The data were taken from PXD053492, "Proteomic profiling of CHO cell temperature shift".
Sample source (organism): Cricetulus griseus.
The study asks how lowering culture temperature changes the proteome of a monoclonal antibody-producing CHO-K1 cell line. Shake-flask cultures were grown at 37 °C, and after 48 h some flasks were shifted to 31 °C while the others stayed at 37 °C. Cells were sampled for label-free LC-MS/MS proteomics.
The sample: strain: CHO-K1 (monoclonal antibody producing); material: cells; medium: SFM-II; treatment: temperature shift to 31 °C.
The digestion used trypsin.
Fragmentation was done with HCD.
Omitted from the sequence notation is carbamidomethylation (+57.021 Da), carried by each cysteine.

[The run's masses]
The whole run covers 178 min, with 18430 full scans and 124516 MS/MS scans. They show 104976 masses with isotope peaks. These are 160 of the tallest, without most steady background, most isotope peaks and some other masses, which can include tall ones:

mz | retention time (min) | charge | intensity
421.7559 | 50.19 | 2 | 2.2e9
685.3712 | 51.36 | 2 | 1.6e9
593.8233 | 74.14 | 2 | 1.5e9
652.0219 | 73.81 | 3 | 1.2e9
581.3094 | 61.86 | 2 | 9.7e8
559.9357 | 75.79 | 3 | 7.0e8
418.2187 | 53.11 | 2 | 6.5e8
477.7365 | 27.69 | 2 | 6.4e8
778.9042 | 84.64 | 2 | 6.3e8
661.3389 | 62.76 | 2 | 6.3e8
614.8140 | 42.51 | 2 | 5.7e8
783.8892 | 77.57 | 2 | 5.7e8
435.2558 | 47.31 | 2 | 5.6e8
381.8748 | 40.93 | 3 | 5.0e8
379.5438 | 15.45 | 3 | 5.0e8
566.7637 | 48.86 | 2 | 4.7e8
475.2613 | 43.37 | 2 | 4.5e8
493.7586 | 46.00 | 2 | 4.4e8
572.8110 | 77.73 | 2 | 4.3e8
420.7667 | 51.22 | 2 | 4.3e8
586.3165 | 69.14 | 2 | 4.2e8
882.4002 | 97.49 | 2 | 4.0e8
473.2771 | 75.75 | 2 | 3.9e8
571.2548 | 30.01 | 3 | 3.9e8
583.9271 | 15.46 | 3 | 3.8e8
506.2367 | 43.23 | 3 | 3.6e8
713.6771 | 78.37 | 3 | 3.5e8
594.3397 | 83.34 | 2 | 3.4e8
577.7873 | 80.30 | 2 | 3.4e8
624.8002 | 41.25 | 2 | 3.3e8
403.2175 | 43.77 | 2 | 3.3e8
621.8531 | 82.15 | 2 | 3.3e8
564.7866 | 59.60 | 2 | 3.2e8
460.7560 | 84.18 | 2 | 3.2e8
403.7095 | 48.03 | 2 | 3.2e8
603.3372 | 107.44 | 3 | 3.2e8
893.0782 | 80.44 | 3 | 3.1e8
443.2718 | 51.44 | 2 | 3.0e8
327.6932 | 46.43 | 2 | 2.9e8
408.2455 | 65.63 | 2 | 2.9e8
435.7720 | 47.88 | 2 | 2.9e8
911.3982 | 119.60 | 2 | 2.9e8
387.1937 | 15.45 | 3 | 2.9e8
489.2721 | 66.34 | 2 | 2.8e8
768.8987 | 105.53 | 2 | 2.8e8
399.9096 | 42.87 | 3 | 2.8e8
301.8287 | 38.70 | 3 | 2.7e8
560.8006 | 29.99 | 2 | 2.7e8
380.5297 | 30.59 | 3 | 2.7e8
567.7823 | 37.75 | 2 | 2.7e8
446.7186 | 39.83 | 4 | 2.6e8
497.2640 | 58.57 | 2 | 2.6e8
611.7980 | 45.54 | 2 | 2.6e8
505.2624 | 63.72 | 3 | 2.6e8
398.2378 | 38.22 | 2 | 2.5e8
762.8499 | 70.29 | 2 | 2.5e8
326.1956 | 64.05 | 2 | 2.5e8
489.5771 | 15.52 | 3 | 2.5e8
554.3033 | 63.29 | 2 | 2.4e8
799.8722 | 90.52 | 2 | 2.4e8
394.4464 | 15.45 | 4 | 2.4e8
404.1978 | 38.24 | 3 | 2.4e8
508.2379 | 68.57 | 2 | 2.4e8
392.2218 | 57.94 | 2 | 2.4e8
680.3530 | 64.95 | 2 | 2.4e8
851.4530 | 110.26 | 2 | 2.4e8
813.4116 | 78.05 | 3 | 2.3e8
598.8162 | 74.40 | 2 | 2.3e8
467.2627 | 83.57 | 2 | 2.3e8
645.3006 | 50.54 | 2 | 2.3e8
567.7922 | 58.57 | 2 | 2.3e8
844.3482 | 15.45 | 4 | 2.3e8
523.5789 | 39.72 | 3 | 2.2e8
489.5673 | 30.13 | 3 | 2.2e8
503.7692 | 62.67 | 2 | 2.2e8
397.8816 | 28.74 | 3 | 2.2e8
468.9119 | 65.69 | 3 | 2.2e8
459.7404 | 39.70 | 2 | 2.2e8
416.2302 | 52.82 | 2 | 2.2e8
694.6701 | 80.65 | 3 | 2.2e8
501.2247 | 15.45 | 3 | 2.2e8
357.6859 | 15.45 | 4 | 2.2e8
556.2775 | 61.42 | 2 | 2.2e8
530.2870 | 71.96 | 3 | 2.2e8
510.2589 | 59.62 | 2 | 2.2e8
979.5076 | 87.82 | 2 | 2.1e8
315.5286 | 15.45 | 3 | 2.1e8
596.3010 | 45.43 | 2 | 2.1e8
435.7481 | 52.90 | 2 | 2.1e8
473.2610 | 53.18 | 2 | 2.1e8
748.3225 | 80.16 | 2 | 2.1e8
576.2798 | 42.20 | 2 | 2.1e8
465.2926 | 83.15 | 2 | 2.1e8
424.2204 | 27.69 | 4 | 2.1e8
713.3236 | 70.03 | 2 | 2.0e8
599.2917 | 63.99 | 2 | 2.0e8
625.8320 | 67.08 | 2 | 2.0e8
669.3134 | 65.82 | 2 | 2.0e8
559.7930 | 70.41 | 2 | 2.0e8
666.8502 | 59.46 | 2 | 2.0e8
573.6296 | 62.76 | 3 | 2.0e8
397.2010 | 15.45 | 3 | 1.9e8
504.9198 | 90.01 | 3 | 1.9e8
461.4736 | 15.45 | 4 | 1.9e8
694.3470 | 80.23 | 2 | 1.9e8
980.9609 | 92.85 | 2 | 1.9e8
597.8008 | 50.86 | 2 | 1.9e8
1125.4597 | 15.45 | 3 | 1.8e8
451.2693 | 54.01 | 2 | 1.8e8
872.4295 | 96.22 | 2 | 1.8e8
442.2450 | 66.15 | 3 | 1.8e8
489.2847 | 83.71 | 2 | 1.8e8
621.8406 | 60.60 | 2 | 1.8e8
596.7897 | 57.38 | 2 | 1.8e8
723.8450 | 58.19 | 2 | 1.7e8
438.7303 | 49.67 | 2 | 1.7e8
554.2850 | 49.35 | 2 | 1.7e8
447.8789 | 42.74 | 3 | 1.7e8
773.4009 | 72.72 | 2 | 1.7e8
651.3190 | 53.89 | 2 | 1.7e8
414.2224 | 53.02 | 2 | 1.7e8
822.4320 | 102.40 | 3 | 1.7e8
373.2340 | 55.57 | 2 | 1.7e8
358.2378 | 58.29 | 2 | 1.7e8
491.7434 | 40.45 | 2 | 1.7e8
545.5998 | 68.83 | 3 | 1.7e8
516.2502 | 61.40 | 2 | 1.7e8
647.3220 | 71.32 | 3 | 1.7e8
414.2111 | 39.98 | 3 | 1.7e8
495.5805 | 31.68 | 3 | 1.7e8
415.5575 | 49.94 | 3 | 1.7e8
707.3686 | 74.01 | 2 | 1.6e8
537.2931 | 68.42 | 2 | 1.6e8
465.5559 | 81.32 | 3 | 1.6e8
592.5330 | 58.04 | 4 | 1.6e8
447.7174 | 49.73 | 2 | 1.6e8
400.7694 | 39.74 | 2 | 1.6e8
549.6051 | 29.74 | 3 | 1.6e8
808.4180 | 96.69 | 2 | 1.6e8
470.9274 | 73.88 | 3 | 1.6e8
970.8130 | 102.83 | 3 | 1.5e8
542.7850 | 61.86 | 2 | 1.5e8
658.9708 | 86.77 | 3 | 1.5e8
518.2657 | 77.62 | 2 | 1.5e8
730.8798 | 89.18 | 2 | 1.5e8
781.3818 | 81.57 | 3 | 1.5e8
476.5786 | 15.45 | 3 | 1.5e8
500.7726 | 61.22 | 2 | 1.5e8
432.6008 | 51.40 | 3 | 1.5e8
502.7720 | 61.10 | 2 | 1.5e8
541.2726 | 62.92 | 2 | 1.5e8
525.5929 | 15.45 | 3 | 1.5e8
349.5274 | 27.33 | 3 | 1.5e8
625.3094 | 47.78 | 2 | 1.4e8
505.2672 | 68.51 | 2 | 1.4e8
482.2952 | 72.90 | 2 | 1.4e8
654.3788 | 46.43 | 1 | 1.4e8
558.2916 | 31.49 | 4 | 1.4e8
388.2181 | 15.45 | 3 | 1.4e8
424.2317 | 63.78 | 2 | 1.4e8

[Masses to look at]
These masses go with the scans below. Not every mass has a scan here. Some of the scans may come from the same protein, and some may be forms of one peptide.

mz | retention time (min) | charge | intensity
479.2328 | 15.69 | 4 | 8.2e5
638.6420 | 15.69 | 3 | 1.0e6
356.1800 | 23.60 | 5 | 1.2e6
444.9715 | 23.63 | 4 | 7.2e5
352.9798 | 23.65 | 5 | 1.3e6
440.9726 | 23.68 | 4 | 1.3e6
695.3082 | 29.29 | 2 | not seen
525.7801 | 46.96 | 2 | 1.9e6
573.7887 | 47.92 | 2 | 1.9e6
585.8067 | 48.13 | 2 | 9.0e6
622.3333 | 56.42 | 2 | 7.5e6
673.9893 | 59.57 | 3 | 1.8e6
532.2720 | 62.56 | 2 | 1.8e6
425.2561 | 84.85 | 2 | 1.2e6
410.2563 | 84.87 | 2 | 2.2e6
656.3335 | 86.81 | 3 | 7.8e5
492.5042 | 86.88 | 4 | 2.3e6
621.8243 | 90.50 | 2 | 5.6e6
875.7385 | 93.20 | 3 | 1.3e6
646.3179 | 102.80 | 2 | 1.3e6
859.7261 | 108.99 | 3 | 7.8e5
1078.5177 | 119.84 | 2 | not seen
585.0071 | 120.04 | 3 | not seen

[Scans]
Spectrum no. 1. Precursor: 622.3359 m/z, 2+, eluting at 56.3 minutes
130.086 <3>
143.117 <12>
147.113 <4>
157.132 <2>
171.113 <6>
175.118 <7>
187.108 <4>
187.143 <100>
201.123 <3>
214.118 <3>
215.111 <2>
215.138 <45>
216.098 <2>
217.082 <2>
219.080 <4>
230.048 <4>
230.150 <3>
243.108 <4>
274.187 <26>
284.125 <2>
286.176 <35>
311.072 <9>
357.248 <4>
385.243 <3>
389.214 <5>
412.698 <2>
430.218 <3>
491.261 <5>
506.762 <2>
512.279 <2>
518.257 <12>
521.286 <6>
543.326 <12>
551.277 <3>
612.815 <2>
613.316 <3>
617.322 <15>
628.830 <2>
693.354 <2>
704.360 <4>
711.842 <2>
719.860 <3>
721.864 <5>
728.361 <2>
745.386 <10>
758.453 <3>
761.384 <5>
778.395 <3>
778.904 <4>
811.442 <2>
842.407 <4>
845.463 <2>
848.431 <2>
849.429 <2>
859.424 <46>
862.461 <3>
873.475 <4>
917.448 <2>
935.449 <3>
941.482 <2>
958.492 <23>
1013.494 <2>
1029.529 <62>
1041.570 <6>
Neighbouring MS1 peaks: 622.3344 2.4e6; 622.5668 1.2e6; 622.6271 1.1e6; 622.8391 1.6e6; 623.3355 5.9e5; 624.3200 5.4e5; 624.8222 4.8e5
Assignment: TIAVNQVEDVR, probability 99%
Assignments:
143.117,int(AV-CO)
171.113,int(AV)
175.118,y1
187.143,a2
214.118,int(VN)
215.111,int(NQ-CO)
215.138,b2
243.108,int(NQ)
274.187,y2
286.176,b3
357.248,a4
385.243,b4
389.214,y3
430.218,y7++
518.257,y4
617.322,y5
728.361,y6-NH3
745.386,y6
859.424,y7
958.492,y8
1029.529,y9

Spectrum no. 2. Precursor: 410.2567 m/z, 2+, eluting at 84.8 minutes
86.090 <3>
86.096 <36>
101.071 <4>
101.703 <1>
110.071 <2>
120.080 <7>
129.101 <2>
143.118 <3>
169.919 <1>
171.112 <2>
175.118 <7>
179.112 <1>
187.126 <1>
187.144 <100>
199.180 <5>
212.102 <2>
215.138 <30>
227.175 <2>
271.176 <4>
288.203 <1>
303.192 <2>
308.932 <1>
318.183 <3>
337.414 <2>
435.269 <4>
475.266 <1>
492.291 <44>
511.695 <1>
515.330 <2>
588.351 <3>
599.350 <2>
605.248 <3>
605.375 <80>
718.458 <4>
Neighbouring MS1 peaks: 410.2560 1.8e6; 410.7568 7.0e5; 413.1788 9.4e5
Assignment: TLIGFLR, probability 99%
Assignments:
86.096,Imm-L/I
120.080,Imm-F
143.118,int(IG-CO)
171.112,int(IG)
175.118,y1
187.144,a2
199.180,int(LI-CO)
215.138,b2
227.175,int(LI)
271.176,y2-NH3
288.203,y2
303.192,y5++
318.183,int(IGF)
435.269,y3
475.266,y4-NH3
492.291,y4
588.351,y5-NH3
605.375,y5
718.458,y6

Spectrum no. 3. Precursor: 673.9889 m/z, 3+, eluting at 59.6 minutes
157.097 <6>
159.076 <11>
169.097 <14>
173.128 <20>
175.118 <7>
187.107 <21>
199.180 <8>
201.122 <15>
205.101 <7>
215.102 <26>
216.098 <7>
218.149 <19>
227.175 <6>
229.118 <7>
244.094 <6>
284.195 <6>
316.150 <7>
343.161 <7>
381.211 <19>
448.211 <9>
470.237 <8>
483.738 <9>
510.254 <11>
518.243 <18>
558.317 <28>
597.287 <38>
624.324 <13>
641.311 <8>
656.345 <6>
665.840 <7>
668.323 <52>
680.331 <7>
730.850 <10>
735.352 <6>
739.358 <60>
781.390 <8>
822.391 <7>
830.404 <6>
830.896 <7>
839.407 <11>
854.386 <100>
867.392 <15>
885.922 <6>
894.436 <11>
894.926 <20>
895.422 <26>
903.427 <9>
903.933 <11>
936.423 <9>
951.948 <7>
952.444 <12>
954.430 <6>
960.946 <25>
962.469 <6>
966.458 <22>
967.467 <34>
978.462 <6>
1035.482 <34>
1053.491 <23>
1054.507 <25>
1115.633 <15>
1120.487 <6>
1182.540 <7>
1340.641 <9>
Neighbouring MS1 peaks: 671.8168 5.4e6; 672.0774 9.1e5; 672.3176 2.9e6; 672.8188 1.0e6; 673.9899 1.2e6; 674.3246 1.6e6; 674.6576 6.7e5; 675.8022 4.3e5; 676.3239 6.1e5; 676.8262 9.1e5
Assignment: VDQSLHTNASLDAASEYAK, probability 99%
Assignments:
159.076,int(AS)
187.107,a2
201.122,y2-NH3
215.102,b2
216.098,int(QS)
218.149,y2
229.118,int(LD)
244.094,int(DQ)
316.150,int(SLD)
343.161,b3
381.211,y3
448.211,b8++
483.738,b9++
510.254,y4
518.243,b10-H2O++
597.287,y5
641.311,b12++
668.323,y6
680.331,b6
739.358,y7
781.390,b7
830.404,y16-H2O++
830.896,y16-NH3++
839.407,y16++
854.386,y8
894.436,y17-H2O++
894.926,y17-NH3++
895.422,b8
903.427,y17++
903.933,y17++ isotope
951.948,y18-H2O++
952.444,y18-NH3++
960.946,y18++
966.458,b9
967.467,y9
1035.482,b10-H2O
1053.491,b10
1054.507,y10
1340.641,y13

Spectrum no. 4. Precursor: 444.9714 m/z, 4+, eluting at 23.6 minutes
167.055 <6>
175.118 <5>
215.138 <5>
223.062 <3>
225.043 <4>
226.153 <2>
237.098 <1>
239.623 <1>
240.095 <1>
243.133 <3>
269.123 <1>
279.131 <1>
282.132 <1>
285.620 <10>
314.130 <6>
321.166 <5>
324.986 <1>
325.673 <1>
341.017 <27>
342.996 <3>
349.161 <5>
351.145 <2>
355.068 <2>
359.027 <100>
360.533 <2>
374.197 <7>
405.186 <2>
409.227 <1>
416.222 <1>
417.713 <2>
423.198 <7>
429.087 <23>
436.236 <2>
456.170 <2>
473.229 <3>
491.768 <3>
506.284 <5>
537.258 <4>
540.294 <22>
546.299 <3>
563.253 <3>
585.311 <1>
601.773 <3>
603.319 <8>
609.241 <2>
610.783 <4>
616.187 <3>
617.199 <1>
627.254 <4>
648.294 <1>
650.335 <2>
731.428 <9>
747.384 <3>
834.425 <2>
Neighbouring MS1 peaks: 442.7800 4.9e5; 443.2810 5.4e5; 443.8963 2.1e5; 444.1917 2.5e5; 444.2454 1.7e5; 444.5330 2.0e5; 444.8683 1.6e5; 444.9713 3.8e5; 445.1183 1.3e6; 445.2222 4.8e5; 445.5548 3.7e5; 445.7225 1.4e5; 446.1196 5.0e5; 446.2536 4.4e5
Assignment: PGGGPGM[+15.9949]GAPGGHPKPPHR, probability 98%
Assignments:
175.118,y1
269.123,b4
349.161,int(PGGH)
360.533,y10+++
405.186,b6-H2O
409.227,y3
423.198,b6
491.768,y9++
506.284,y4
540.294,y10++
563.253,b14-H2O++
609.241,b8-H2O
627.254,b8
731.428,y6

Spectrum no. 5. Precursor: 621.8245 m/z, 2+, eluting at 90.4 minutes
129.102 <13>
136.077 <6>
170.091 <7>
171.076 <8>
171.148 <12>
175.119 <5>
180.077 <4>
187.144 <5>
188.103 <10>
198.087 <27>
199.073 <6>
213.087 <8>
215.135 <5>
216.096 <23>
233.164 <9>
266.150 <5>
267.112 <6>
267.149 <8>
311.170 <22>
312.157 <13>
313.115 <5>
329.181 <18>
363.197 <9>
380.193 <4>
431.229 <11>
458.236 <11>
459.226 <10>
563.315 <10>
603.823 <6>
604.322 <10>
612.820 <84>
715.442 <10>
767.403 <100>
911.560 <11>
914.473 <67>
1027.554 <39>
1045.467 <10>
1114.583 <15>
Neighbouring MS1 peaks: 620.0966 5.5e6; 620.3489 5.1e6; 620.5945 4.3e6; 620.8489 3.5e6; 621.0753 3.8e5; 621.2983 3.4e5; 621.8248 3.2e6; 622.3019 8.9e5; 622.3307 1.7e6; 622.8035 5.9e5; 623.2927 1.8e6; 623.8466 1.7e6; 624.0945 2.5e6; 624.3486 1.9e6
Assignment: QSLFFGSLTSR, probability 98%
Assignments:
175.119,y1
188.103,a2
198.087,b2-H2O
199.073,b2-NH3
216.096,b2
311.170,b3-H2O
312.157,b3-NH3
329.181,b3
363.197,y3
458.236,b4-H2O
459.226,b4-NH3
563.315,y5
612.820,precursor-H2O++
767.403,y7
914.473,y8
1027.554,y9
1114.583,y10

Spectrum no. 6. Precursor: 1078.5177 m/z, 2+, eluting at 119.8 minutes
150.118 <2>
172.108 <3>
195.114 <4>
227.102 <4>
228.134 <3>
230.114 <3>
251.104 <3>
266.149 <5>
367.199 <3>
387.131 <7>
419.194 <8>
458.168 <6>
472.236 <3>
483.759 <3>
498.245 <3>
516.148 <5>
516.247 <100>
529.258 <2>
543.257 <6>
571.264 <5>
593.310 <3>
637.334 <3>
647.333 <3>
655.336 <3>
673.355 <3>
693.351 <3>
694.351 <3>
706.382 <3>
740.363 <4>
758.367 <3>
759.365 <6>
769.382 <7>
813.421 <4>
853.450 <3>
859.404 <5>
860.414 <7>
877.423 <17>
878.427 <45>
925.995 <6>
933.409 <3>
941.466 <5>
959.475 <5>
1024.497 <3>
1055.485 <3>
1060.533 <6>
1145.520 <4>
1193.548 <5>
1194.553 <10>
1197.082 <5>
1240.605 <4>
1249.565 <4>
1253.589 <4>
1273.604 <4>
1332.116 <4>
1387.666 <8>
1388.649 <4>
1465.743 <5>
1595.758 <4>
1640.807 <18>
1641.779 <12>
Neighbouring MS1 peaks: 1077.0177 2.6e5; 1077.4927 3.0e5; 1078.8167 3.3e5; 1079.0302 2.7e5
Assignment: FPPLGGGGGIGYEANPGVPPATM, probability 90%
Assignments:
228.134,int(LGG)
251.104,y2
266.149,int(PPA)
419.194,y4
498.245,y5-H2O
516.247,y5
740.363,b9
769.382,y8
853.450,b10
1273.604,b14
1387.666,b15
1640.807,b18

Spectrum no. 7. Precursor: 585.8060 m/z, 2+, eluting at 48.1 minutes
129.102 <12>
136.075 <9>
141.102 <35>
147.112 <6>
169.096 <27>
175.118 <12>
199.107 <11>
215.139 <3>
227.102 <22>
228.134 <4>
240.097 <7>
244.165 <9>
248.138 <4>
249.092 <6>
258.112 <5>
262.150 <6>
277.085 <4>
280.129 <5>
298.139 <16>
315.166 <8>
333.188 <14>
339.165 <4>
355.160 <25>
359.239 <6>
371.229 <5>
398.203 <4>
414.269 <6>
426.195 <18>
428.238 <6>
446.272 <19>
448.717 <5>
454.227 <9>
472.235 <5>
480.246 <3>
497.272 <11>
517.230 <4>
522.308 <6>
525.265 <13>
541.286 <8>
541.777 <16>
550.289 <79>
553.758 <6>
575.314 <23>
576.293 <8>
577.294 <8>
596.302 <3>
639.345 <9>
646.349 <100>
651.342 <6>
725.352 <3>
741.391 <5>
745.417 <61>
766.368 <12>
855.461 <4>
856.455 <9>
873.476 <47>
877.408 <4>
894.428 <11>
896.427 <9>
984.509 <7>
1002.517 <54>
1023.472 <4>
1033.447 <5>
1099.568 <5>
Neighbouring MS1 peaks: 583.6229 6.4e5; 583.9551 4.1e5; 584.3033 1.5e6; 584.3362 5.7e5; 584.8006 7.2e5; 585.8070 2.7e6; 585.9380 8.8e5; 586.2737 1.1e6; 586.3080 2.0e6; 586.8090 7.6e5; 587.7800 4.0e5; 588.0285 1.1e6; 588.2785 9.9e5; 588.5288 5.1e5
Assignment: APEQVAEIASR, probability 99%
Assignments:
141.102,a2
169.096,b2
175.118,y1
199.107,int(PE-CO)
227.102,int(PE)
228.134,int(QV)
262.150,y2
280.129,b3-H2O
298.139,b3
315.166,y6-NH3++
333.188,y3
355.160,int(PEQ)
398.203,a4
426.195,b4
428.238,y8-H2O++
446.272,y4
454.227,int(PEQV)
497.272,a5
525.265,b5
541.286,y10-H2O++
541.777,y10-NH3++
550.289,y10++
575.314,y5
577.294,precursor-NH3++
596.302,b6
646.349,y6
745.417,y7
855.461,y8-H2O
856.455,y8-NH3
873.476,y8
984.509,y9-H2O
1002.517,y9
1099.568,y10
Likely interfering peptide: M[+15.9949]EQDEYALR (2+, m/z 585.76): b2 277.085, y3 359.239, y5 651.342, y6 766.368, y7 894.428, y8 1023.472

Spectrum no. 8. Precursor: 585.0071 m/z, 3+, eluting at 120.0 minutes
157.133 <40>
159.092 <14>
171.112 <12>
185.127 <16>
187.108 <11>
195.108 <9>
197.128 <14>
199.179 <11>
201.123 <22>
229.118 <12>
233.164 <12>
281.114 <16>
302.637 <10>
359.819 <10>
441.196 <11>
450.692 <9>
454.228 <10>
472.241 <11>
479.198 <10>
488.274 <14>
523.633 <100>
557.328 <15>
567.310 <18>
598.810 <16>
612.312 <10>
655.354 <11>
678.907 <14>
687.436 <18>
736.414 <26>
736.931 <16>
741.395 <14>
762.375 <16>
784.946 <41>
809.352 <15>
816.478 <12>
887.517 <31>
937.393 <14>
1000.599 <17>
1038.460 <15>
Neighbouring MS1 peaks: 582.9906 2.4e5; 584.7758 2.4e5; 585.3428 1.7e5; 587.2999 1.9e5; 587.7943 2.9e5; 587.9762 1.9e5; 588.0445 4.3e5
Assignment: LAPDLDKIAESLNLLK, probability 90%
Assignments:
157.133,a2
185.127,b2
441.196,int(PDLD)
472.241,int(DLDK)
523.633,y14+++
678.907,y12++
687.436,y6
736.414,y13++
784.946,y14++
816.478,y7
887.517,y8
1000.599,y9

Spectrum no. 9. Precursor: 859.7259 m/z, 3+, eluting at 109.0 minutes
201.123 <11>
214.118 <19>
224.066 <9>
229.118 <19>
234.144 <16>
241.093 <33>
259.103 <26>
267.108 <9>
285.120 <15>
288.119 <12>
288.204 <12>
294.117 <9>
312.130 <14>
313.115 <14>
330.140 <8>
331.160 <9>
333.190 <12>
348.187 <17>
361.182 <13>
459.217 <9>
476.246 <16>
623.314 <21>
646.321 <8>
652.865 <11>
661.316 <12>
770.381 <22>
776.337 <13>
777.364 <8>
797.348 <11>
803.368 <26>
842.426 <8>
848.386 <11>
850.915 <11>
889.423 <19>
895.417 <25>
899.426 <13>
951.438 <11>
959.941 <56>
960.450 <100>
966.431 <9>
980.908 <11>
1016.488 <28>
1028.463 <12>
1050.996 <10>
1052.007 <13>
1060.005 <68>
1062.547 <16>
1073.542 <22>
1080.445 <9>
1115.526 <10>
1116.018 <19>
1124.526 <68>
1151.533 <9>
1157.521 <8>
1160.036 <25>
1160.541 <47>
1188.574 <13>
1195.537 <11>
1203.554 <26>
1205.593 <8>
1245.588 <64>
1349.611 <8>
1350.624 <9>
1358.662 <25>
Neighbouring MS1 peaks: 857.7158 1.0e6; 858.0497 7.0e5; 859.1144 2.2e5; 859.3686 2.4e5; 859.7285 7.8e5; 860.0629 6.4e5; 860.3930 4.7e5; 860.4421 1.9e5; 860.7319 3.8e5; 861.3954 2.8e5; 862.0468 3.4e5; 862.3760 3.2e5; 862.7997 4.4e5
Assignment: GNSAESIEAIREYEEEFFQNSK, probability 99%
Assignments:
201.123,int(SI)
234.144,y2
241.093,b3-H2O
259.103,b3
288.119,int(SAE)
312.130,b4-H2O
313.115,b4-NH3
330.140,b4
331.160,y3-NH3
348.187,y3
459.217,y4-NH3
476.246,y4
623.314,y5
770.381,y6
803.368,y12++
895.417,y14++
899.426,y7
951.438,y15-NH3++
959.941,y15++
960.450,y15++ isotope
1016.488,y16++
1028.463,y8
1050.996,y17-H2O++
1060.005,y17++
1115.526,y18-H2O++
1116.018,y18-NH3++
1124.526,y18++
1151.533,y19-NH3++
1157.521,y9
1160.036,y19++
1160.541,y19++ isotope
1203.554,y20++

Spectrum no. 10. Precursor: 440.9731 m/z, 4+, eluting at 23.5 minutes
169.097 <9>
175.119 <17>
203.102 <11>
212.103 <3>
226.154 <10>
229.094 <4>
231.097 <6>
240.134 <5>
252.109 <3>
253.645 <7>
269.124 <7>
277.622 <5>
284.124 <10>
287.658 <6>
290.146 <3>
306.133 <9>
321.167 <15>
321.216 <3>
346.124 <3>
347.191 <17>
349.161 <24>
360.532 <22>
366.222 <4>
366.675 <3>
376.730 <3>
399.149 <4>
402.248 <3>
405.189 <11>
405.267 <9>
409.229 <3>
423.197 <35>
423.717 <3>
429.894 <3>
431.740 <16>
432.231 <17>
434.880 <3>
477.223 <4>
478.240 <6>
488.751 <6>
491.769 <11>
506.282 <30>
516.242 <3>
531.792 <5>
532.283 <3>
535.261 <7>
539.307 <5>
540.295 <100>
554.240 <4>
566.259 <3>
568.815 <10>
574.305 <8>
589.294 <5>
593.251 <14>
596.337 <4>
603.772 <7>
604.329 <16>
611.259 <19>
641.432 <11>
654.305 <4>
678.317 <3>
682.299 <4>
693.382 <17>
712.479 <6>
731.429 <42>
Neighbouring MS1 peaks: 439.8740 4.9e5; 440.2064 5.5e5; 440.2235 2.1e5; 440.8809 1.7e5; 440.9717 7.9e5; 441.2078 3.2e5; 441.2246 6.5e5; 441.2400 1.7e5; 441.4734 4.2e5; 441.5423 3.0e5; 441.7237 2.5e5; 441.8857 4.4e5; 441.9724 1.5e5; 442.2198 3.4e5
Compared with scan 4, this peptide measures about 15.99 Da lighter. The peaks in common include that scan's b6, y1, y3, y4, y6, y9++, y10++ and y10+++. Shifted by that mass: that scan's b8 to 611.259.
Assignment: PGGGPGMGAPGGHPKPPHR, probability 99%
Assignments:
169.097,int(AP)
175.119,y1
212.103,b3
226.154,int(PK)
252.109,int(GGH)
253.645,y4++
269.124,b4
349.161,int(PGGH)
360.532,y10+++
366.222,y6++
405.189,b6-H2O
409.229,y3
423.197,b6
491.769,y9++
506.282,y4
540.295,y10++
554.240,b7
574.305,int(PGGHPK)
593.251,b8-H2O
604.329,y12++
611.259,b8
654.305,a9
682.299,b9
731.429,y6

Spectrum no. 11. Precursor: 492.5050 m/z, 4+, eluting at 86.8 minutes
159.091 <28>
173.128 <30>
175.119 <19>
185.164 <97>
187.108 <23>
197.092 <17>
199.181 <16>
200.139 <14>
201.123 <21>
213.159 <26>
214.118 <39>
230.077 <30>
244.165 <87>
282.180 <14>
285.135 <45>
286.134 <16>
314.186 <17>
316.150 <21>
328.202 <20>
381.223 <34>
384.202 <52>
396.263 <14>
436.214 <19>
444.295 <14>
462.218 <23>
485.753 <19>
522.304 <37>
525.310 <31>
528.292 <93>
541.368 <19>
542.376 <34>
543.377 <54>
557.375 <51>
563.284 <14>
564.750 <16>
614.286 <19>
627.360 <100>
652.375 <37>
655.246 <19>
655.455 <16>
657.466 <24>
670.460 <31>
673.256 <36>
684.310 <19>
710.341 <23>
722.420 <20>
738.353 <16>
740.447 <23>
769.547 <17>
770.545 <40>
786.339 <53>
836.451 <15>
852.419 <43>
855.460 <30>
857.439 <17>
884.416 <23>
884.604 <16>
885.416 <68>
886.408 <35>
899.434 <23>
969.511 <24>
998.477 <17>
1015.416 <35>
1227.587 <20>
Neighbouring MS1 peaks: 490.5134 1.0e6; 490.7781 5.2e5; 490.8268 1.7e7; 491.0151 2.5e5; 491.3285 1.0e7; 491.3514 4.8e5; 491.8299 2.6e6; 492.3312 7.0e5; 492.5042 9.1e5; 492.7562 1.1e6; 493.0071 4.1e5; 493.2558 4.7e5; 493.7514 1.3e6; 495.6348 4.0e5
Assignment: VLEGHSDFINDLVFHPK, probability 99%
Assignments:
185.164,a2
213.159,b2
244.165,y2
314.186,y5++
381.223,y3
384.202,int(VFH)
528.292,y4
614.286,b11++
627.360,y5
710.341,a7
738.353,b7
740.447,y6
855.460,y7
885.416,b8
969.511,y8
998.477,b9
1227.587,b11

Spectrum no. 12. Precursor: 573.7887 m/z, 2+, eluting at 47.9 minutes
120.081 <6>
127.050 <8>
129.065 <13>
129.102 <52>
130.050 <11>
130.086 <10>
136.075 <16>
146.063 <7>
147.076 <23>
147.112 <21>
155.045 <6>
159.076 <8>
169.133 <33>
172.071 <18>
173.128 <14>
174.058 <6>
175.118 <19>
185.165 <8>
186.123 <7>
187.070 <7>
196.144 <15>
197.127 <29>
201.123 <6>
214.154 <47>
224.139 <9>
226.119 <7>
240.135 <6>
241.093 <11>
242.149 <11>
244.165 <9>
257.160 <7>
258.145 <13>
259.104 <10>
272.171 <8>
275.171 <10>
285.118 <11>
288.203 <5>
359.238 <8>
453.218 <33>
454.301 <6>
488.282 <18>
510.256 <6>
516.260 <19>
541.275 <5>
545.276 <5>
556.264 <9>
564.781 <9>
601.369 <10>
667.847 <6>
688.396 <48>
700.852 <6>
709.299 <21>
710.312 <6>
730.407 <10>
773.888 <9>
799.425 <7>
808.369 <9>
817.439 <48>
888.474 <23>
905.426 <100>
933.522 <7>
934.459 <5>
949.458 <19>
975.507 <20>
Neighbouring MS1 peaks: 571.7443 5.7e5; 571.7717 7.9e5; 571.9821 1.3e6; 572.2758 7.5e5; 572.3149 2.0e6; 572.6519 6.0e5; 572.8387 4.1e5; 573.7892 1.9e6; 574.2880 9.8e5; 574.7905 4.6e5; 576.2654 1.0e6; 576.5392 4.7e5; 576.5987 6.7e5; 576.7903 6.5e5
Assignment: GNSAESIEAIR, probability 99%
Assignments:
155.045,b2-NH3
172.071,b2
175.118,y1
241.093,b3-H2O
259.104,b3
288.203,y2
359.238,y3
488.282,y4
545.276,y10++
564.781,precursor-H2O++
601.369,y5
688.396,y6
799.425,y7-H2O
817.439,y7
888.474,y8
975.507,y9

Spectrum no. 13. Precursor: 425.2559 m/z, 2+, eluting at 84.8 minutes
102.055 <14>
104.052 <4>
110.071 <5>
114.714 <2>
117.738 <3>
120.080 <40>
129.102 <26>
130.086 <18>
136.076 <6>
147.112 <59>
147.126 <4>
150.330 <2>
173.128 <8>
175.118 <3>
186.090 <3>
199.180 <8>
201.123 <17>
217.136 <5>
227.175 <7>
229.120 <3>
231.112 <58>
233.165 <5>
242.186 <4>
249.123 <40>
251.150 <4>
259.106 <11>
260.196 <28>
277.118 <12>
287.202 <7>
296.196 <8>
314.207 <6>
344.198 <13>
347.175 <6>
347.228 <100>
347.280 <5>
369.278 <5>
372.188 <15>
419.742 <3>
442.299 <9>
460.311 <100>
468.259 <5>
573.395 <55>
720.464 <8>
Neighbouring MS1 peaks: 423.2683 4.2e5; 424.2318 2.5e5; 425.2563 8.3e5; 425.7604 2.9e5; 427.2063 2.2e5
Assignment: EFILSLK, probability 99%
Assignments:
102.055,a1
120.080,Imm-F
129.102,y1-H2O
130.086,y1-NH3
147.112,y1
173.128,int(LS-CO)
199.180,int(IL-CO)
201.123,int(LS)
227.175,int(IL)
242.186,y2-H2O
249.123,a2
259.106,b2-H2O
260.196,y2
277.118,b2
287.202,y5++
296.196,int(ILS-H2O)
314.207,int(ILS)
347.228,y3
372.188,b3-H2O
442.299,y4-H2O
460.311,y4
573.395,y5
720.464,y6

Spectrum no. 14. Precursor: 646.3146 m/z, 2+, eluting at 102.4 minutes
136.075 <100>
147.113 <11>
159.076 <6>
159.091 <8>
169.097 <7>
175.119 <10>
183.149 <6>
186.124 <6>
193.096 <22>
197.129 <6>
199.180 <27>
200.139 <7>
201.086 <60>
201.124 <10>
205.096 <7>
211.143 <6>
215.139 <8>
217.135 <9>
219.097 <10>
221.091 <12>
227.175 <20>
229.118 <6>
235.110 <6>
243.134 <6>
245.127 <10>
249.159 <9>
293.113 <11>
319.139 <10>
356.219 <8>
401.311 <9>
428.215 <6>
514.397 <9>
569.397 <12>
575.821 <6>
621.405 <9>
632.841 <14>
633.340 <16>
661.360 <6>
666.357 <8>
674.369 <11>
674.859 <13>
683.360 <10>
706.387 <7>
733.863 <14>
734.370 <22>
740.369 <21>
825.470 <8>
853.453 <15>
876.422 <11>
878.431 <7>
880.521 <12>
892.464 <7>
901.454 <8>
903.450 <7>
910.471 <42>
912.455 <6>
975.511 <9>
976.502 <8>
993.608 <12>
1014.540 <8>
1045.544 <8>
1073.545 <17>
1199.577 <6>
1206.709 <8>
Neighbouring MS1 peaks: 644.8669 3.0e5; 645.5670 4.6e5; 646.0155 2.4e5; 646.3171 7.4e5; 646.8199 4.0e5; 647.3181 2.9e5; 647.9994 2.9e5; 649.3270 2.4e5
Assignment: FPPLGGGGGIGYEA, probability 85%
Assignments:
136.075,Imm-Y
201.086,y2-H2O
217.135,a2
219.097,y2
245.127,b2
740.369,b9
853.453,b10
892.464,b11-H2O
910.471,b11
1045.544,a12
1073.545,b12

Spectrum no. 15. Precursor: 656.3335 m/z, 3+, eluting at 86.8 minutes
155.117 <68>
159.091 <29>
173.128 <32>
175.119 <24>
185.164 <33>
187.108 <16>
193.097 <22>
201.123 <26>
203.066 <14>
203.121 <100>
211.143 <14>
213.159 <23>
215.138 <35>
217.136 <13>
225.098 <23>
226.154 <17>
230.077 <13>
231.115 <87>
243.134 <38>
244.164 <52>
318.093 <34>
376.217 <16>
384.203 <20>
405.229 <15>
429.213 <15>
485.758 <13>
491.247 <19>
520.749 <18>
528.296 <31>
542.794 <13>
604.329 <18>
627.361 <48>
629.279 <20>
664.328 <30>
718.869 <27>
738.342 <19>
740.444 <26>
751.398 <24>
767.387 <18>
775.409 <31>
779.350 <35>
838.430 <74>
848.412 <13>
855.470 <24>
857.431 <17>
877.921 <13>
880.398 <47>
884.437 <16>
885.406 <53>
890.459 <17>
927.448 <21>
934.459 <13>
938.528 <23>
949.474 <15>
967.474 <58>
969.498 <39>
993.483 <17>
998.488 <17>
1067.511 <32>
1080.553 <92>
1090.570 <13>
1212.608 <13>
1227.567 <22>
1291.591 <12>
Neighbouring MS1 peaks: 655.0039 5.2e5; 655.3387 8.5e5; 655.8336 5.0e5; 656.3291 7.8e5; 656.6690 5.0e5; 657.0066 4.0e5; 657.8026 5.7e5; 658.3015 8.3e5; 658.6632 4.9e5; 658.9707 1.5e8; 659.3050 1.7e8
Same neutral mass as scan 11, at another charge and at about the same time. Shared peaks include that scan's b9, b11, y2, y4, y5, y6, y7 and y8.
Assignment: VLEGHSDFINDLVFHPK, probability 99%
Assignments:
185.164,a2
213.159,b2
226.154,y2-H2O
244.164,y2
384.203,int(VFH)
528.296,y4
627.361,y5
664.328,y11-NH3++
738.342,b7
740.444,y6
838.430,y7-NH3
855.470,y7
877.921,y15++
885.406,b8
934.459,y16++
969.498,y8
998.488,b9
1227.567,b11
Likely interfering peptide: VMLESFIDTQK (2+, m/z 655.83): b2 231.115, y3 376.217, y4 491.247, y5 604.329, y6 751.398, y8 967.474, y9 1080.553

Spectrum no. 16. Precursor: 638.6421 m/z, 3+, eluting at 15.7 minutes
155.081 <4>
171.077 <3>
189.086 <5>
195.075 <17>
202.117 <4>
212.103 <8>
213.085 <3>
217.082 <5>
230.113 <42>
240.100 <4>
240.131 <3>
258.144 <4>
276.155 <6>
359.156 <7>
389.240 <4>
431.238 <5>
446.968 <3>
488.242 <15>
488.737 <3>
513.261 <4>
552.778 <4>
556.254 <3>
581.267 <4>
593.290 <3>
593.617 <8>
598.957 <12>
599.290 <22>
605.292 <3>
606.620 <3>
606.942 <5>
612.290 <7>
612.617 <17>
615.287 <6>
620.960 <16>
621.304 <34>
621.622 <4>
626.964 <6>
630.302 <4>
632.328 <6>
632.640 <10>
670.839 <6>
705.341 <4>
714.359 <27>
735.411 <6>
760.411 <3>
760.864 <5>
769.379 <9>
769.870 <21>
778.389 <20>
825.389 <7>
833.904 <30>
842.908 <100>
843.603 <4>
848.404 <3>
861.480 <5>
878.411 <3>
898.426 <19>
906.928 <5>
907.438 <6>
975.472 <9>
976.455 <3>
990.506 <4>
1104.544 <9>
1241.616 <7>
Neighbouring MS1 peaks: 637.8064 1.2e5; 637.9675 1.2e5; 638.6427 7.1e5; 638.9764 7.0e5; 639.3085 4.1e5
Assignment: TQEQSVHNETKNELEK, probability 99%
Assignments:
202.117,a2
212.103,b2-H2O
213.085,b2-NH3
230.113,b2
258.144,y2-H2O
276.155,y2
359.156,b3
389.240,y3
431.238,y7++
552.778,y9++
615.287,y5-NH3
621.304,y10++
632.328,y5
632.640,precursor-H2O+++
670.839,y11++
705.341,y12-H2O++
714.359,y12++
760.411,y6
769.379,y13-H2O++
769.870,y13-NH3++
778.389,y13++
833.904,y14-H2O++
842.908,y14++
861.480,y7
898.426,y15-NH3++
906.928,y15++
990.506,y8
1104.544,y9
1241.616,y10

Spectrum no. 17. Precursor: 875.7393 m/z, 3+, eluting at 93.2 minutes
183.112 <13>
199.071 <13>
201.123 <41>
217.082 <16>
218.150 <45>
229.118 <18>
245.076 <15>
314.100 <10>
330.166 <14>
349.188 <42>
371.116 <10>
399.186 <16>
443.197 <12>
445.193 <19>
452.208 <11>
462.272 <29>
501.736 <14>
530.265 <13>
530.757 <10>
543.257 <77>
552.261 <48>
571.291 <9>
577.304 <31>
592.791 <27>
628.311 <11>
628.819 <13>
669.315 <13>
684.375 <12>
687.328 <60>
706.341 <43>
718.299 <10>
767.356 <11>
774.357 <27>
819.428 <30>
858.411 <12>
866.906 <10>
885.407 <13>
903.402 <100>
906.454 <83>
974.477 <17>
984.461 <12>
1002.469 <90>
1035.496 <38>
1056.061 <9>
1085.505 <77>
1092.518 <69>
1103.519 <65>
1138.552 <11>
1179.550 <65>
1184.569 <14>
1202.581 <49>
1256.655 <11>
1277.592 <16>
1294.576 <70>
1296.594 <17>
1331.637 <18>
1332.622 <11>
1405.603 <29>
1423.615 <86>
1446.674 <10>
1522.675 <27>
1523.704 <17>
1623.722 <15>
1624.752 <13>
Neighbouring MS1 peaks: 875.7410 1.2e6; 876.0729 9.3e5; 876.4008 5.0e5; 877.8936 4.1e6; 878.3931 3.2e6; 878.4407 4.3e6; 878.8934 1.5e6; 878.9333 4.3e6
Assignment: KQEDSVSEVTVEDSGESLEDLMAK, probability 99%
Assignments:
199.071,int(SE-H2O)
201.123,y2-NH3
217.082,int(SE)
218.150,y2
229.118,int(EV)
245.076,int(ED)
330.166,int(EVT)
349.188,y3
443.197,b8-H2O++
445.193,int(TVED)
452.208,b8++
462.272,y4
501.736,b9++
543.257,b10-H2O++
552.261,b10++
577.304,y5
592.791,b11-H2O++
669.315,b6-H2O
687.328,b6
706.341,y6
767.356,b14++
774.357,b7
819.428,y7
903.402,b8
906.454,y8
974.477,a9
984.461,b9-H2O
1002.469,b9
1035.496,y9
1085.505,b10-H2O
1092.518,y10
1103.519,b10
1179.550,y11
1184.569,b11-H2O
1202.581,b11
1294.576,y12
1331.637,b12
1405.603,y13-H2O
1423.615,y13
1446.674,b13
1522.675,y14
1623.722,y15

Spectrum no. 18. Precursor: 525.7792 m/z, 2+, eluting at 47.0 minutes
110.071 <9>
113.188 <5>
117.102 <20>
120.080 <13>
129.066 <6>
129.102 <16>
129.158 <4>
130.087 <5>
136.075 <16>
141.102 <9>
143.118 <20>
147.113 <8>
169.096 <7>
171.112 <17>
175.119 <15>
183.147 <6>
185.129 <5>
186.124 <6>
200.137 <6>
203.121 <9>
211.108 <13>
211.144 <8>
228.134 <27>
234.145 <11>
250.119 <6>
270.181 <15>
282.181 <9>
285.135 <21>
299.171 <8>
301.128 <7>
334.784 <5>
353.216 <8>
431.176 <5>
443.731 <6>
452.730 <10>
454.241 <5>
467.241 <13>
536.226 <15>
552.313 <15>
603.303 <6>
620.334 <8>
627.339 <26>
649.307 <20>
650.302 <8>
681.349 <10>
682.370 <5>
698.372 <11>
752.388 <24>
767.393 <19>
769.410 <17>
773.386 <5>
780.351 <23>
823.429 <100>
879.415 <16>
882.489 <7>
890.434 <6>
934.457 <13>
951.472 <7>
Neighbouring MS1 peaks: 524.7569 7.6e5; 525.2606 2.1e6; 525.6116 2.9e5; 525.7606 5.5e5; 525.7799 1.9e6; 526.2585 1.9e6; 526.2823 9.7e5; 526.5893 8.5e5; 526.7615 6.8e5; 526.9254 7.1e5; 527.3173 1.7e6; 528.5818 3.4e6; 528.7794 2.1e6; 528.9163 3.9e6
Assignment: VQAAEYTLR, probability 99%
Assignments:
136.075,Imm-Y
175.119,y1
200.137,a2
211.108,b2-NH3
228.134,b2
299.171,b3
467.241,y8-H2O++
552.313,y4
681.349,y5
752.388,y6
823.429,y7
934.457,y8-NH3

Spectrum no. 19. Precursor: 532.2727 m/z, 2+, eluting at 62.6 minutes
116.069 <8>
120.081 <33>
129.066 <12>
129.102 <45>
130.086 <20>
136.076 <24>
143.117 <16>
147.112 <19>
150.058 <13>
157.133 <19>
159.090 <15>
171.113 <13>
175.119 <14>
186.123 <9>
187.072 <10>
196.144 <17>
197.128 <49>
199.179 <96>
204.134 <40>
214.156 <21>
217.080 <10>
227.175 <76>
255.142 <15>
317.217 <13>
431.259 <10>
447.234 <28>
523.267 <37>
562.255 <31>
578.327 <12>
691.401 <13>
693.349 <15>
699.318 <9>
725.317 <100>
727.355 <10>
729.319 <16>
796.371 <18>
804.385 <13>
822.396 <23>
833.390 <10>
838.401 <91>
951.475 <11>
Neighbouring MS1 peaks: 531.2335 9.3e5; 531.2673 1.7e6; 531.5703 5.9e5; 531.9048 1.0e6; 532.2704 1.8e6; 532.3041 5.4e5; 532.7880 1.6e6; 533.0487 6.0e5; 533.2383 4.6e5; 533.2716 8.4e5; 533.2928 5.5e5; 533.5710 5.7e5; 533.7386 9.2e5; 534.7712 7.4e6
Assignment: QIEDFNIGK, probability 99%
Assignments:
120.081,Imm-F
129.102,y1-H2O
130.086,y1-NH3
147.112,y1
186.123,y2-H2O
204.134,y2
214.156,a2
317.217,y3
431.259,y4
523.267,precursor-H2O++
578.327,y5
693.349,y6
729.319,b6-H2O
804.385,y7-H2O
822.396,y7

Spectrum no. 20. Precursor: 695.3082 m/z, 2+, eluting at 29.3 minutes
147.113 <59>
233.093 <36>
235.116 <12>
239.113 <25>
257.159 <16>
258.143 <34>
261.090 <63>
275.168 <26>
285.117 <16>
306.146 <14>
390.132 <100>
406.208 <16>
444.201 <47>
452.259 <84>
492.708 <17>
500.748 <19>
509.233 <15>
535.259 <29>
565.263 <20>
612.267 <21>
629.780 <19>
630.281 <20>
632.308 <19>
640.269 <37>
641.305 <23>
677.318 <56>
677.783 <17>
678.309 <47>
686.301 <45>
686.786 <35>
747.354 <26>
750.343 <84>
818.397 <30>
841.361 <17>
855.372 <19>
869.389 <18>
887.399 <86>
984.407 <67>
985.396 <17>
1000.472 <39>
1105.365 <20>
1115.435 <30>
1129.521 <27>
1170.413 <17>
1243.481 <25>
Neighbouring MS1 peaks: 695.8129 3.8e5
Assignment: MEELHSQEMQK, probability 99%
Assignments:
147.113,y1
233.093,a2
257.159,y2-H2O
258.143,y2-NH3
261.090,b2
275.168,y2
390.132,b3
406.208,y3
444.201,y7++
492.708,b8++
500.748,y8++
509.233,int(EELH)
535.259,y4
565.263,y9++
629.780,y10++
630.281,y10++ isotope
640.269,b5
686.301,precursor-H2O++
686.786,precursor-NH3++
750.343,y6
855.372,b7
869.389,y7-H2O
887.399,y7
984.407,b8
1000.472,y8
1115.435,b9
1129.521,y9
1243.481,b10

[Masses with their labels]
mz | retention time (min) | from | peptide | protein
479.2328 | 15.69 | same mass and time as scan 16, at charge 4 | TQEQSVHNETKNELEK | Opa1
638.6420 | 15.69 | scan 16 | TQEQSVHNETKNELEK | Opa1
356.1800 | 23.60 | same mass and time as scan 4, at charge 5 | PGGGPGM[+15.9949]GAPGGHPKPPHR | Sfpq
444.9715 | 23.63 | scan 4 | PGGGPGM[+15.9949]GAPGGHPKPPHR | Sfpq
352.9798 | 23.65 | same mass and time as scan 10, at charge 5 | PGGGPGMGAPGGHPKPPHR | Sfpq
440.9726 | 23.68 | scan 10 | PGGGPGMGAPGGHPKPPHR | Sfpq
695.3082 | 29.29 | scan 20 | MEELHSQEMQK | Sfpq
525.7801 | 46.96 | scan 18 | VQAAEYTLR | Uba5
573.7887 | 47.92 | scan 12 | GNSAESIEAIR | Opa1
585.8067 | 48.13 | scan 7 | APEQVAEIASR | Timm50
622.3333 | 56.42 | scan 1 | TIAVNQVEDVR | Timm50
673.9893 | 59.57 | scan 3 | VDQSLHTNASLDAASEYAK | Nln
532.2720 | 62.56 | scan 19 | QIEDFNIGK | Mrps9
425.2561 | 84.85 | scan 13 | EFILSLK | Nln
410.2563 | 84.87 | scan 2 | TLIGFLR | Lsm1
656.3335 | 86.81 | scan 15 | VLEGHSDFINDLVFHPK | Nup37
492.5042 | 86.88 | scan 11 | VLEGHSDFINDLVFHPK | Nup37
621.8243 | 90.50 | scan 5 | QSLFFGSLTSR | Timm50
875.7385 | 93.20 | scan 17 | KQEDSVSEVTVEDSGESLEDLMAK | Uba5
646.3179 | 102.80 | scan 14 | FPPLGGGGGIGYEA | Sfpq
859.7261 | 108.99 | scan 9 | GNSAESIEAIREYEEEFFQNSK | Opa1
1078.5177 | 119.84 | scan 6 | FPPLGGGGGIGYEANPGVPPATM | Sfpq
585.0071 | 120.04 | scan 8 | LAPDLDKIAESLNLLK | Opa1

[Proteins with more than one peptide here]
- Scans 1, 5 and 7: 3 peptides of Mitochondrial import inner membrane translocase subunit TIM50 (Timm50, A0A9J7GGM2). These scans cover residues 115-125, 367-377 and 417-427 of its 435 residues.
- Scans 3 and 13: 2 peptides of Neurolysin, mitochondrial (Nln, G3H4M6). These scans cover residues 335-341 and 584-602 of its 704 residues.
- Scans 4, 6, 10, 14 and 20: 4 peptides of Splicing factor proline/glutamine rich (polypyrimidine tract binding protein associated) (Sfpq, A0A8C2LX33). These scans cover residues 214-232, 545-555 and 627-649 of its 703 residues.
- Scans 8, 9, 12 and 16: 4 peptides of Dynamin-like GTPase OPA1, mitochondrial (Opa1, A0A9J7FY79). These scans cover residues 241-256, 637-658 and 913-928 of its 1091 residues.
- Scans 17 and 18: 2 peptides of Ubiquitin-like modifier-activating enzyme 5 (Uba5, A0A8C2LQ16). These scans cover residues 122-130 and 372-395 of its 399 residues.